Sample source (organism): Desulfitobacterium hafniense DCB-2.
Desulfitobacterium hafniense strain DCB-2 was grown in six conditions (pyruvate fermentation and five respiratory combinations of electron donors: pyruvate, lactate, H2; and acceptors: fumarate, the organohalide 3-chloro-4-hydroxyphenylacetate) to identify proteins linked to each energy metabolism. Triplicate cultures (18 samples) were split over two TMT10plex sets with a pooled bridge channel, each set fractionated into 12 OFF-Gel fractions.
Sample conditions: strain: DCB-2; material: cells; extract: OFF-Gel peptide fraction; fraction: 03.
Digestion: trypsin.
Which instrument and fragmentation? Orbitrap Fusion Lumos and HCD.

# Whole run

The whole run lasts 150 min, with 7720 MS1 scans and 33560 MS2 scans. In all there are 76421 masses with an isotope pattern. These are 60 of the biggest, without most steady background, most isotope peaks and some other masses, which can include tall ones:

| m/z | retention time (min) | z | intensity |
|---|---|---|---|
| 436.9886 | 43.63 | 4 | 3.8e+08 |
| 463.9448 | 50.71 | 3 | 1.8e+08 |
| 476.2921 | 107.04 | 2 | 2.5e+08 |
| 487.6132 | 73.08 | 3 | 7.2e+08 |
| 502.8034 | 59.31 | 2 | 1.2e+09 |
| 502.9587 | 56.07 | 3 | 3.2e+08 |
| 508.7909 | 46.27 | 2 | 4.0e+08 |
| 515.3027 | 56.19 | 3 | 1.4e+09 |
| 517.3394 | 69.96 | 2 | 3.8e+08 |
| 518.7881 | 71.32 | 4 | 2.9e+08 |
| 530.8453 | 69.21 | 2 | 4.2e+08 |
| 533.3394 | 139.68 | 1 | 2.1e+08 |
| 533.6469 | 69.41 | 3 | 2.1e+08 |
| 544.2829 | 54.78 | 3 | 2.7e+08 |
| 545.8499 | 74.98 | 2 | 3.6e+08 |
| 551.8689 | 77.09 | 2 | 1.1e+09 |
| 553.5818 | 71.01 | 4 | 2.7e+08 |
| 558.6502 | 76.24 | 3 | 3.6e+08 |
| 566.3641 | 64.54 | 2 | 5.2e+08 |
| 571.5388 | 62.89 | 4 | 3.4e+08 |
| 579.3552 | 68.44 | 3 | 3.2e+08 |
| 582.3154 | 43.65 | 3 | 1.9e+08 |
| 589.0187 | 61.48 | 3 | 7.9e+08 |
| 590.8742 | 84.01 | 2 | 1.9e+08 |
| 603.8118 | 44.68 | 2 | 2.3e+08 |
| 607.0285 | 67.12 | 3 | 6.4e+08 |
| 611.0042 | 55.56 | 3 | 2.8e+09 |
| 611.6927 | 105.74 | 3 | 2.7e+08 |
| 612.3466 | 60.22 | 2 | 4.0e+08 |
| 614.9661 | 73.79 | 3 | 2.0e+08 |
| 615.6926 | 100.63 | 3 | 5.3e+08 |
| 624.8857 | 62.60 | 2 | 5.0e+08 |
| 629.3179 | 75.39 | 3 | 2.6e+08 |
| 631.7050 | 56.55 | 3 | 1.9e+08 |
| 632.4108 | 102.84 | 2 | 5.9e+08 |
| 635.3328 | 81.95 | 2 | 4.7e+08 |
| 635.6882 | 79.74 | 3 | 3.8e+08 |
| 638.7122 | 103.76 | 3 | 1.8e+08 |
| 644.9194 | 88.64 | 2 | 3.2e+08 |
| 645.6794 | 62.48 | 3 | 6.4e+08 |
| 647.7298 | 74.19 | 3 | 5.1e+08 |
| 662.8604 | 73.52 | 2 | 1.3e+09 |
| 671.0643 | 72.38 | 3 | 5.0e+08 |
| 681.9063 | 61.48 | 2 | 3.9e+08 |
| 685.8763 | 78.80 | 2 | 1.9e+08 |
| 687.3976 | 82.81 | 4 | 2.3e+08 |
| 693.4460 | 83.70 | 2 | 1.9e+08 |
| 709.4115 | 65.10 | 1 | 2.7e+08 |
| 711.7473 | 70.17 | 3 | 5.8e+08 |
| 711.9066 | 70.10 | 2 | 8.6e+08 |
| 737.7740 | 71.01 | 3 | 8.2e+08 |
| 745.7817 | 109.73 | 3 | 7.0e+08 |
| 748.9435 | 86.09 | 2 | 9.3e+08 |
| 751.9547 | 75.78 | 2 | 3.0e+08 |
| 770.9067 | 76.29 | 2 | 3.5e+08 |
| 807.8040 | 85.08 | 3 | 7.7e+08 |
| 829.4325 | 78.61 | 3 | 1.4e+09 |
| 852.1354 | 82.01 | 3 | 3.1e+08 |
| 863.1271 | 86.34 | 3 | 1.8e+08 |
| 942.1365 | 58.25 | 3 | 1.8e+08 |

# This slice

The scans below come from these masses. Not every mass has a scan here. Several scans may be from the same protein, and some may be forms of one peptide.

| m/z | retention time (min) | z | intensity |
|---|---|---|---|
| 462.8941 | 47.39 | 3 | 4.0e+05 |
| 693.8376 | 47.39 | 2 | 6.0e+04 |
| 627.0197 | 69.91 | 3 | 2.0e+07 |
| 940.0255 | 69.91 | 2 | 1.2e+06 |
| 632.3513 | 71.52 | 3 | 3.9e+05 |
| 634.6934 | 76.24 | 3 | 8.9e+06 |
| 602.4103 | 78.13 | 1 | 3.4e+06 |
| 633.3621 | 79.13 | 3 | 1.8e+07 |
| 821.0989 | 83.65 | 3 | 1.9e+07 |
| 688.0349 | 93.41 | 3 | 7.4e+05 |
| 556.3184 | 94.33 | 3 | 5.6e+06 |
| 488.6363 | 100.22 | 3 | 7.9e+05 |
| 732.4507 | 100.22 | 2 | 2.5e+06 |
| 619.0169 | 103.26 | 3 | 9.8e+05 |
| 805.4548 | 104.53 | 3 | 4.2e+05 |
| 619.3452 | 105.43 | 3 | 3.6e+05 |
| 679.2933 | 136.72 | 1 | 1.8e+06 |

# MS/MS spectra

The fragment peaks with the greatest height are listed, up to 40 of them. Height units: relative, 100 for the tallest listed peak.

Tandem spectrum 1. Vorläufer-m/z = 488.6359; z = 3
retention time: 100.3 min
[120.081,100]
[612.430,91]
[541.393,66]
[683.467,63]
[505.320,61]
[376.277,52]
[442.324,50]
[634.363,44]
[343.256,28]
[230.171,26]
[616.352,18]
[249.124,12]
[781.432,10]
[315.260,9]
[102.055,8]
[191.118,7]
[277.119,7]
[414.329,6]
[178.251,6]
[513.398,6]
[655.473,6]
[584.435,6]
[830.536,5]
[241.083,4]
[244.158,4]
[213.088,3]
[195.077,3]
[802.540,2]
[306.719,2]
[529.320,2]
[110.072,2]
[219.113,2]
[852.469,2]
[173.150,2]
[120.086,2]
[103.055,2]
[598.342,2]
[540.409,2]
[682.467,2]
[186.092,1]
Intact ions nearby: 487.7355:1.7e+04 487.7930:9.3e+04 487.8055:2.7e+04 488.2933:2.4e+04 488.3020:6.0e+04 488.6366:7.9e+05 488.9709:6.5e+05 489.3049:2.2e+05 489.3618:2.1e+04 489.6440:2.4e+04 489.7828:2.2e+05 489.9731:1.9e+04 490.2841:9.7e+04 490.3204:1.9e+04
Likeliest peptide: [+229.1629]-LVVAAFEEK[+229.1629]
Conf.: very strong
Fragment annotation: 376.277 is y1, 505.320 is y2, 634.363 is y3, 781.432 is y4, 852.469 is y5, 343.256 is b1, 442.324 is b2, 541.393 is b3, 612.430 is b4, 683.467 is b5, 830.536 is b6, 244.158 is y2-H2O++, 616.352 is y3-H2O, 315.260 is a1, 414.329 is a2, 513.398 is a3, 584.435 is a4, 655.473 is a5, 802.540 is a6, 191.118 is int. AF-CO, 219.113 is int. AF, 249.124 is int. FE-CO, 277.119 is int. FE, 102.055 is immonium E, 120.081 is immonium F, 230.171 is cleaved tag

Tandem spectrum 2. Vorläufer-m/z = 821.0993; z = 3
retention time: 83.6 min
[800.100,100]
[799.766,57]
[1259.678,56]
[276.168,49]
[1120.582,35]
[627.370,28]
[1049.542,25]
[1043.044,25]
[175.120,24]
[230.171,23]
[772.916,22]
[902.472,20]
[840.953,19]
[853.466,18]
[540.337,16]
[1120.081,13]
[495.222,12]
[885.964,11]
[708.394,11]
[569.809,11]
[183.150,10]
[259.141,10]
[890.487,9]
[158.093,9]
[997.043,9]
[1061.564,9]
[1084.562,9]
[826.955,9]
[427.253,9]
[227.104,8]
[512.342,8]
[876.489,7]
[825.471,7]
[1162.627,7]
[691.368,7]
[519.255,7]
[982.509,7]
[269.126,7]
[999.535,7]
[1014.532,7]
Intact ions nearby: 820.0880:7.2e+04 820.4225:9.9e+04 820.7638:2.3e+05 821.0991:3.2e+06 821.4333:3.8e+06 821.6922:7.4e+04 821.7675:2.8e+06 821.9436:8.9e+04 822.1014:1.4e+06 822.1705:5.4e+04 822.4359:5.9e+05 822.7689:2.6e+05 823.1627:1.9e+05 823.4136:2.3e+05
Likeliest peptide: [+229.1629]-M[+15.9949]GGLSPEERPIFGQVVNETR
Conf.: very strong
Fragment annotation: 175.120 is y1, 276.168 is y2, 519.255 is y4, 902.472 is y8, 1049.542 is y9, 1162.627 is y10, 1259.678 is y11, 708.394 is y12++, 772.916 is y13++, 885.964 is y15++, 1014.532 is y18++, 1043.044 is y19++, 691.368 is b5, 158.093 is y1-NH3, 259.141 is y2-NH3, 427.253 is b3-CH4SO, 540.337 is b4-CH4SO, 627.370 is b5-CH4SO, 853.466 is b7-CH4SO, 982.509 is b8-CH4SO, 1084.562 is b18-H2O++, 799.766 is precursor-CH4SO+++, 227.104 is int. PE, 230.171 is cleaved tag, 800.100 is precursor-CH4SO+++ isotope

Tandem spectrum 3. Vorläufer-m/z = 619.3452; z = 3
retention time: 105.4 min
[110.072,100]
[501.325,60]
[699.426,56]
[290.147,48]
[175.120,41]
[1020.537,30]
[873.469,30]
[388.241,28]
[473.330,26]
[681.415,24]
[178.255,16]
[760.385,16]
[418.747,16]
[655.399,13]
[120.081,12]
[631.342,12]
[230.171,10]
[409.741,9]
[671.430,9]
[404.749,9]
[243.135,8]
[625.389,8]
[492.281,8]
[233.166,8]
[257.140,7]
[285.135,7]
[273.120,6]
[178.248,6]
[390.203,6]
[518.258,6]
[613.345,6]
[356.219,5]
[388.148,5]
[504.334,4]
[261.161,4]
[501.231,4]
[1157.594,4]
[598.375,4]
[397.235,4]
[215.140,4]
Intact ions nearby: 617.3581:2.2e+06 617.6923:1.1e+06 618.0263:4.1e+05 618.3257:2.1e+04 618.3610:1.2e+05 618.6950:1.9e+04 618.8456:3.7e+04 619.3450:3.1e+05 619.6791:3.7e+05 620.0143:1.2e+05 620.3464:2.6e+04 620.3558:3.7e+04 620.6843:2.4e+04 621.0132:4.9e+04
Likeliest peptide: [+229.1629]-TGIPTHFIELLN[+0.9840]DR
Conf.: very strong
Fragment annotation: 175.120 is y1, 290.147 is y2, 518.258 is y4, 631.342 is y5, 760.385 is y6, 873.469 is y7, 1020.537 is y8, 1157.594 is y9, 388.241 is b2, 501.325 is b3, 598.375 is b4, 699.426 is b5, 418.747 is b6++, 492.281 is b7++, 613.345 is b9++, 273.120 is y2-NH3, 388.148 is y3-NH3, 501.231 is y4-NH3, 681.415 is b5-H2O, 409.741 is b6-H2O++, 473.330 is a3, 671.430 is a5, 215.140 is int. IE-CO, 233.166 is int. FI-CO, 243.135 is int. IE, 257.140 is int. HF-CO, 261.161 is int. FI, 285.135 is int. HF, 356.219 is int. IEL, 390.203 is int. FIE, 110.072 is immonium H, 120.081 is immonium F, 230.171 is cleaved tag

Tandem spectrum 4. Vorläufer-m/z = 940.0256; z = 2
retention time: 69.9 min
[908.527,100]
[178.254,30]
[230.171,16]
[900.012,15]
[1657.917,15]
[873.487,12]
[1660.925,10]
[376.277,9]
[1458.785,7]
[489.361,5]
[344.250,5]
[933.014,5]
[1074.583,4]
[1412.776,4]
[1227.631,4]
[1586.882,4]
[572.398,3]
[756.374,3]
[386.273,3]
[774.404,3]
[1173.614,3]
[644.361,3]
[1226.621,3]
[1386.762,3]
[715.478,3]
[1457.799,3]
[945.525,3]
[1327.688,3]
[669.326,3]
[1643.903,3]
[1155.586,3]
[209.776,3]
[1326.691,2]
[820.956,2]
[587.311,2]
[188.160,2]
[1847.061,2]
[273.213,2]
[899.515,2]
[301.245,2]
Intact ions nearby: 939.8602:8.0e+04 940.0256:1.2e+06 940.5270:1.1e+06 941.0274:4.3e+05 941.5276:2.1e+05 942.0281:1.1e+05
Likeliest peptide: [+229.1629]-REEELSQAAM[+15.9949]LK[+229.1629]
Conf.: strong
Fragment annotation: 376.277 is y1, 489.361 is y2, 386.273 is b1, 644.361 is b3, 572.398 is y3-CH4SO, 756.374 is b4-NH3, 1155.586 is b8-NH3, 1226.621 is b9-NH3, 1326.691 is b10-CH4SO, 230.171 is cleaved tag, 1227.631 is b9-NH3 isotope, 1327.688 is b10-CH4SO isotope

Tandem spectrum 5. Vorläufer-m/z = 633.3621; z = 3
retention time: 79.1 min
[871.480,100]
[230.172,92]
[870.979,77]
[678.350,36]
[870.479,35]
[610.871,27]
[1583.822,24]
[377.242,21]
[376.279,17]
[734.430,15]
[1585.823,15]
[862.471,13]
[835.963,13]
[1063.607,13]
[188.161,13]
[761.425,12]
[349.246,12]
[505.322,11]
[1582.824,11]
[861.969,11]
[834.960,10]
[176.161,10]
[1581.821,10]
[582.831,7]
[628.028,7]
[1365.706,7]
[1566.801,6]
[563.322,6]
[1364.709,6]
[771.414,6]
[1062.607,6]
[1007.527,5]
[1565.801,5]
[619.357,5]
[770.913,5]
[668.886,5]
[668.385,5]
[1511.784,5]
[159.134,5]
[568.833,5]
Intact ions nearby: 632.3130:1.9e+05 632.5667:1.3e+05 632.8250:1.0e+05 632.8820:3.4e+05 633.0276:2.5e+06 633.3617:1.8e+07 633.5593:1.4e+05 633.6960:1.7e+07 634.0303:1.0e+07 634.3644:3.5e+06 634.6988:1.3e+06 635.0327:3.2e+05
Likeliest peptide: [+229.1629]-FWDK[+229.1629]ETQEK[+229.1629]
Conf.: very strong
Fragment annotation: 376.279 is y1, 505.322 is y2, 734.430 is y4, 610.871 is y6++, 668.385 is y7++, 761.425 is y8++, 377.242 is b1, 563.322 is b2, 678.350 is b3, 582.831 is b5++, 349.246 is a1, 230.172 is cleaved tag, 668.886 is y7++ isotope

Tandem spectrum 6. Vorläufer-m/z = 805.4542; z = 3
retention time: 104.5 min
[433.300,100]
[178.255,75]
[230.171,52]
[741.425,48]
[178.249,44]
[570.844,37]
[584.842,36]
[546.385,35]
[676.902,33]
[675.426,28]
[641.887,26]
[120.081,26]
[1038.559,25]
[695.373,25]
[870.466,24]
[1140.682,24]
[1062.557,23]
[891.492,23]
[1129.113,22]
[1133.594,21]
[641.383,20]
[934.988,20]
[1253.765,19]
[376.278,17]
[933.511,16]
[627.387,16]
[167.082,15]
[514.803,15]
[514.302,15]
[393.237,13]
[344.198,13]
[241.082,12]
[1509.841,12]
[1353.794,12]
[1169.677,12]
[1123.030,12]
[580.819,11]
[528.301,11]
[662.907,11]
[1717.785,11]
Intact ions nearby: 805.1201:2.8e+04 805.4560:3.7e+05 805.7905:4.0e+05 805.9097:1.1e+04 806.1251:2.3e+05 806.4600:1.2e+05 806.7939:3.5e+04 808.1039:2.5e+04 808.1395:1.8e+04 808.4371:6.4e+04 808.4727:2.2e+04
Likeliest peptide: [+229.1629]-YYRPVFLIAEEEEIGK[+229.1629]
Conf.: very strong
Fragment annotation: 376.278 is y1, 433.300 is y2, 546.385 is y3, 675.426 is y4, 933.511 is y6, 1062.557 is y7, 1133.594 is y8, 393.237 is b1, 528.301 is b6++, 584.842 is b7++, 641.383 is b8++, 676.902 is b9++, 741.425 is b10++, 870.466 is b12++, 934.988 is b13++, 695.373 is b3-NH3, 891.492 is b5-NH3, 1038.559 is b6-NH3, 344.198 is int. PVF, 120.081 is immonium F, 230.171 is cleaved tag, 641.887 is b8++ isotope

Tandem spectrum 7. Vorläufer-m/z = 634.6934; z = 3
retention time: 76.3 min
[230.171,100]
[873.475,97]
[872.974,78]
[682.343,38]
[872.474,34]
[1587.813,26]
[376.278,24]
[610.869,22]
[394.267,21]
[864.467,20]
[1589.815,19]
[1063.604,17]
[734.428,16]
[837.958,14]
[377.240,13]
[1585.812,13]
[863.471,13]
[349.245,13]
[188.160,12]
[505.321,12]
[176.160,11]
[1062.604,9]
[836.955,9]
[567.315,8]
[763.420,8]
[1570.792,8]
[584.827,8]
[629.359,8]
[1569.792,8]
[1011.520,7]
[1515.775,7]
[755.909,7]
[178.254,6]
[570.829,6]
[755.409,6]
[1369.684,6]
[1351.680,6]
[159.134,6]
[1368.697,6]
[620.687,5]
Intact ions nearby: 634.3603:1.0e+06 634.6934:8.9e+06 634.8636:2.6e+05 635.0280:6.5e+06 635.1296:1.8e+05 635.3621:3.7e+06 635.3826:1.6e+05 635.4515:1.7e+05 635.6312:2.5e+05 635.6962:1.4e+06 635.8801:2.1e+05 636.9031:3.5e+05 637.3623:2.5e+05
Against scan 5, the neutral mass is about 3.99 Da heavier. The peaks in common include that scan's b1, y1, y2, y4 and y6++. Moved by the same mass, divided by the ion's charge: scan 5's b2 to 567.315, b3 to 682.343, b5++ to 584.827, y8++ to 763.420.
Likeliest peptide: [+229.1629]-FW[+3.9949]DK[+229.1629]ETQEK[+229.1629]
Conf.: strong
Fragment annotation: 376.278 is y1, 505.321 is y2, 734.428 is y4, 863.471 is y5, 610.869 is y6++, 763.420 is y8++, 377.240 is b1, 567.315 is b2, 682.343 is b3, 584.827 is b5++, 349.245 is a1, 230.171 is cleaved tag

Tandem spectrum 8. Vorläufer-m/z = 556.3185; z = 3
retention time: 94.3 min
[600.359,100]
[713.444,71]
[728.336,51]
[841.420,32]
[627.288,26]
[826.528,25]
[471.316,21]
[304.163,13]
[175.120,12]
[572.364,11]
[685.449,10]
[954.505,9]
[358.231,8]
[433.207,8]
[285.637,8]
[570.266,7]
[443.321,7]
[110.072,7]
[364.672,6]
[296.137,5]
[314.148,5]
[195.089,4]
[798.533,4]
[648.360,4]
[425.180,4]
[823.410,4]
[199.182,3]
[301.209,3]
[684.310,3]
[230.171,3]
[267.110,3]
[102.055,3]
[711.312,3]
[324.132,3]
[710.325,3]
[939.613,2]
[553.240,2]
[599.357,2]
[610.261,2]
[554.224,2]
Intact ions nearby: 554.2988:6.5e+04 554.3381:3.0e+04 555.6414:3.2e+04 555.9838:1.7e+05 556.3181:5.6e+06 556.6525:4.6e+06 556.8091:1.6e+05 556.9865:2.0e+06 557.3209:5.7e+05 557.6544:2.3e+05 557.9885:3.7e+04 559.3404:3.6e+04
Likeliest peptide: [+229.1629]-AGLELLLTGHEER
Conf.: very strong
Fragment annotation: 175.120 is y1, 304.163 is y2, 433.207 is y3, 570.266 is y4, 285.637 is y4++, 627.288 is y5, 314.148 is y5++, 728.336 is y6, 364.672 is y6++, 841.420 is y7, 954.505 is y8, 301.209 is b1, 358.231 is b2, 471.316 is b3, 600.359 is b4, 713.444 is b5, 826.528 is b6, 939.613 is b7, 553.240 is y4-NH3, 610.261 is y5-NH3, 710.325 is y6-H2O, 711.312 is y6-NH3, 823.410 is y7-H2O, 443.321 is a3, 572.364 is a4, 685.449 is a5, 798.533 is a6, 195.089 is int. GH, 267.110 is int. HE, 296.137 is int. TGH, 324.132 is int. GHE, 425.180 is int. TGHE, 102.055 is immonium E, 110.072 is immonium H, 230.171 is cleaved tag

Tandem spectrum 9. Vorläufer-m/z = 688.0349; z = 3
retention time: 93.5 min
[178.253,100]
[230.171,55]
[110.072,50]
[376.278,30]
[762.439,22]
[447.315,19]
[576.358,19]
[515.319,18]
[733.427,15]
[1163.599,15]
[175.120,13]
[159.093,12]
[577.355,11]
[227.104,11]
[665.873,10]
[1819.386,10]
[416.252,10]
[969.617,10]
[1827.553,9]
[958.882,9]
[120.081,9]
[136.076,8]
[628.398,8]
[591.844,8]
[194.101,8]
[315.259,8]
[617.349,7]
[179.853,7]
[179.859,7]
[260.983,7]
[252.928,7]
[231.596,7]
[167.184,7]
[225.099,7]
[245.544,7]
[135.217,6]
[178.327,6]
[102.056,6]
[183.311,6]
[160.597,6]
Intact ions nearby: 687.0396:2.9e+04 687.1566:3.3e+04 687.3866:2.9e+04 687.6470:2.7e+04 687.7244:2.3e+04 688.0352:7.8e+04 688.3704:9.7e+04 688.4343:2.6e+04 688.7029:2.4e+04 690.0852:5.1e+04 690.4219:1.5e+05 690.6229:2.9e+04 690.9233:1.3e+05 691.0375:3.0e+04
Likeliest peptide: [+229.1629]-WVLYGEGEHWEAK[+229.1629]
Conf.: very strong
Fragment annotation: 376.278 is y1, 447.315 is y2, 576.358 is y3, 762.439 is y4, 416.252 is b1, 515.319 is b2, 1163.599 is b8, 102.056 is immonium E, 110.072 is immonium H, 136.076 is immonium Y, 159.093 is immonium W, 230.171 is cleaved tag

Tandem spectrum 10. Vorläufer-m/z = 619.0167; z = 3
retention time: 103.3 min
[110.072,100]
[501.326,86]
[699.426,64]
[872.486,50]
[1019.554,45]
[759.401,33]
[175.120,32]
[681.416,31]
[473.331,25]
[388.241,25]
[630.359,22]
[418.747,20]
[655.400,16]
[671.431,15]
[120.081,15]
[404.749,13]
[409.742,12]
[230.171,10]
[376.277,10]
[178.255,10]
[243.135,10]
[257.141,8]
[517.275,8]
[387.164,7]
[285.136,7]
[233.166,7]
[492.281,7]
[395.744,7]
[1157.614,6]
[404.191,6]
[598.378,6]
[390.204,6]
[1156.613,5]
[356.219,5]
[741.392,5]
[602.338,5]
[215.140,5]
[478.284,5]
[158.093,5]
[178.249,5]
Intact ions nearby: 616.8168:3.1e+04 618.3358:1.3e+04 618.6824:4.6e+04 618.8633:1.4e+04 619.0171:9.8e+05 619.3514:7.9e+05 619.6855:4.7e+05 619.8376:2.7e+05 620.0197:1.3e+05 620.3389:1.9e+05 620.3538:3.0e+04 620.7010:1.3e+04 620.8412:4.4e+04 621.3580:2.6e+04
Against scan 3, this peptide measures about 0.99 Da lighter. The peaks in common include scan 3's b2, b3, b4, b5, b6++, b7++ and y1. Moved by the same mass: scan 3's y4 to 517.275, y5 to 630.359, y6 to 759.401, y7 to 872.486, y8 to 1019.554.
Likeliest peptide: [+229.1629]-TGIPTHFIELLNDR
Conf.: very strong
Fragment annotation: 175.120 is y1, 404.191 is y3, 517.275 is y4, 630.359 is y5, 759.401 is y6, 872.486 is y7, 1019.554 is y8, 1156.613 is y9, 388.241 is b2, 501.326 is b3, 598.378 is b4, 699.426 is b5, 418.747 is b6++, 492.281 is b7++, 158.093 is y1-NH3, 387.164 is y3-NH3, 741.392 is y6-H2O, 681.416 is b5-H2O, 409.742 is b6-H2O++, 473.331 is a3, 671.431 is a5, 215.140 is int. IE-CO, 243.135 is int. IE, 257.141 is int. HF-CO, 285.136 is int. HF, 356.219 is int. IEL, 390.204 is int. FIE, 110.072 is immonium H, 120.081 is immonium F, 230.171 is cleaved tag, 1157.614 is y9 isotope

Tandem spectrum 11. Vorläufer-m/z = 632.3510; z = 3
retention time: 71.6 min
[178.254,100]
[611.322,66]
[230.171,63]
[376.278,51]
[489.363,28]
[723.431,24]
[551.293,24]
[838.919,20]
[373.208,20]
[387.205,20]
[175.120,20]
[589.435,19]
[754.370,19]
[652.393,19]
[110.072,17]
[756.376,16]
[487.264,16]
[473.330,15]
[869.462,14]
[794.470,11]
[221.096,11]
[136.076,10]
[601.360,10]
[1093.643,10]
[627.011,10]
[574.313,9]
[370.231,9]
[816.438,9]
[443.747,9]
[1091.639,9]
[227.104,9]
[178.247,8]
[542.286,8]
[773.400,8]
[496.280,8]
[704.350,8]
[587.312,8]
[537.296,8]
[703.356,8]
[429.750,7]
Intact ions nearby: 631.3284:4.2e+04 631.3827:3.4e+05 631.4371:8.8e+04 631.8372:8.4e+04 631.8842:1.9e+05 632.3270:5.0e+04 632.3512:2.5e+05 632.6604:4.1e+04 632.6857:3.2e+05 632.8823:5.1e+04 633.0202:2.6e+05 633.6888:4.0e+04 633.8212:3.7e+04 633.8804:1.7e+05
Likeliest peptide: [+229.1629]-REEELSQAAM[+31.9898]LK[+229.1629]
Conf.: strong
Fragment annotation: 376.278 is y1, 489.363 is y2, 652.393 is y3, 723.431 is y4, 794.470 is y5, 773.400 is b4, 387.205 is b4++, 443.747 is b5++, 487.264 is b6++, 551.293 is b7++, 496.280 is y7-H2O++, 756.376 is b4-NH3, 869.462 is b5-NH3, 542.286 is b7-H2O++, 230.171 is cleaved tag

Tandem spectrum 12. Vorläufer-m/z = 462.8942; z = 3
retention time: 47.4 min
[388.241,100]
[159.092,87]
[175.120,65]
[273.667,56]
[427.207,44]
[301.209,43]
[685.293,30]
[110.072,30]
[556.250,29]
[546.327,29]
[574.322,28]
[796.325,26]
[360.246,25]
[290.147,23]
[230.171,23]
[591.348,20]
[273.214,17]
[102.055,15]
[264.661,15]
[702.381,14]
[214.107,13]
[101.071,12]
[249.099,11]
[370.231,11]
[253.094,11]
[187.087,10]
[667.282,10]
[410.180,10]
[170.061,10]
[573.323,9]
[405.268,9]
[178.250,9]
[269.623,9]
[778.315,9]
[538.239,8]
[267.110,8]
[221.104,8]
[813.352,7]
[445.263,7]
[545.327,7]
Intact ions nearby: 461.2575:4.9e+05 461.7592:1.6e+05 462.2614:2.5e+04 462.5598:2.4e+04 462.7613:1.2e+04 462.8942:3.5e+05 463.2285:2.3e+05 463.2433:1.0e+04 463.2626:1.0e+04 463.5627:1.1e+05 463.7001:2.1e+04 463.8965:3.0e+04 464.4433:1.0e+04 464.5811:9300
Likeliest peptide: [+229.1629]-ASWQEEHDR
Conf.: very strong
Fragment annotation: 175.120 is y1, 290.147 is y2, 427.207 is y3, 214.107 is y3++, 556.250 is y4, 685.293 is y5, 813.352 is y6, 301.209 is b1, 388.241 is b2, 574.322 is b3, 702.381 is b4, 410.180 is y3-NH3, 538.239 is y4-H2O, 269.623 is y4-H2O++, 667.282 is y5-H2O, 796.325 is y6-NH3, 370.231 is b2-H2O, 273.214 is a1, 360.246 is a2, 546.327 is a3, 249.099 is int. EH-H2O, 253.094 is int. HD, 267.110 is int. EH, 101.071 is immonium Q, 102.055 is immonium E, 110.072 is immonium H, 159.092 is immonium W, 230.171 is cleaved tag

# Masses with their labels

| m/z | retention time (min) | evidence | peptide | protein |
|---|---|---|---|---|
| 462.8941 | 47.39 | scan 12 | [+229.1629]-ASWQEEHDR | Single-stranded-DNA-specific exonuclease RecJ (B8FQU1) |
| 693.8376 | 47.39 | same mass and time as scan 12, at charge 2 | [+229.1629]-ASWQEEHDR | Single-stranded-DNA-specific exonuclease RecJ (B8FQU1) |
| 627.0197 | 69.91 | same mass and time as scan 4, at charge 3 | [+229.1629]-REEELSQAAM[+15.9949]LK[+229.1629] | pheS |
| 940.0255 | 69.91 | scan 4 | [+229.1629]-REEELSQAAM[+15.9949]LK[+229.1629] | pheS |
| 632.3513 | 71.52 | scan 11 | [+229.1629]-REEELSQAAM[+31.9898]LK[+229.1629] | pheS |
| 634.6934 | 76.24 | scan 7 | [+229.1629]-FW[+3.9949]DK[+229.1629]ETQEK[+229.1629] | purC |
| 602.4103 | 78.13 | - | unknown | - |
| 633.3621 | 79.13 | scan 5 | [+229.1629]-FWDK[+229.1629]ETQEK[+229.1629] | purC |
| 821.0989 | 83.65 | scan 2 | [+229.1629]-M[+15.9949]GGLSPEERPIFGQVVNETR | pheS |
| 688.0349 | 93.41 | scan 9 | [+229.1629]-WVLYGEGEHWEAK[+229.1629] | Zinc-finger domain-containing protein (B8FZU9) |
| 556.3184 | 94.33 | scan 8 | [+229.1629]-AGLELLLTGHEER | Single-stranded-DNA-specific exonuclease RecJ (B8FQU1) |
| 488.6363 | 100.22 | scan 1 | [+229.1629]-LVVAAFEEK[+229.1629] | Zinc-finger domain-containing protein (B8FZU9) |
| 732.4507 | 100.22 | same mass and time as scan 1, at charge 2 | [+229.1629]-LVVAAFEEK[+229.1629] | Zinc-finger domain-containing protein (B8FZU9) |
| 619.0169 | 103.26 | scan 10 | [+229.1629]-TGIPTHFIELLNDR | purC |
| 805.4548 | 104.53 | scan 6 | [+229.1629]-YYRPVFLIAEEEEIGK[+229.1629] | Single-stranded-DNA-specific exonuclease RecJ (B8FQU1) |
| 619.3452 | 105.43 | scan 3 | [+229.1629]-TGIPTHFIELLN[+0.9840]DR | purC |
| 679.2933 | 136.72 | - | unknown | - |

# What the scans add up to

- Scans 1 and 9: 2 peptides of Zinc-finger domain-containing protein (Dhaf_1113, B8FZU9). These scans cover residues 245-266 of its 374 residues.
- Scans 2, 4 and 11: 2 peptides of Phenylalanine--tRNA ligase alpha subunit (pheS, B8G0L8). These scans cover residues 46-65 and 75-86 of its 340 residues.
- Scans 3, 5, 7 and 10: 2 peptides of Phosphoribosylaminoimidazole-succinocarboxamide synthase (purC, B8FP01). These scans cover residues 64-77 and 200-208 of its 238 residues.
- Scans 6, 8 and 12: 3 peptides of Single-stranded-DNA-specific exonuclease RecJ (Dhaf_3611, B8FQU1). These scans cover residues 304-316, 378-393 and 569-577 of its 801 residues.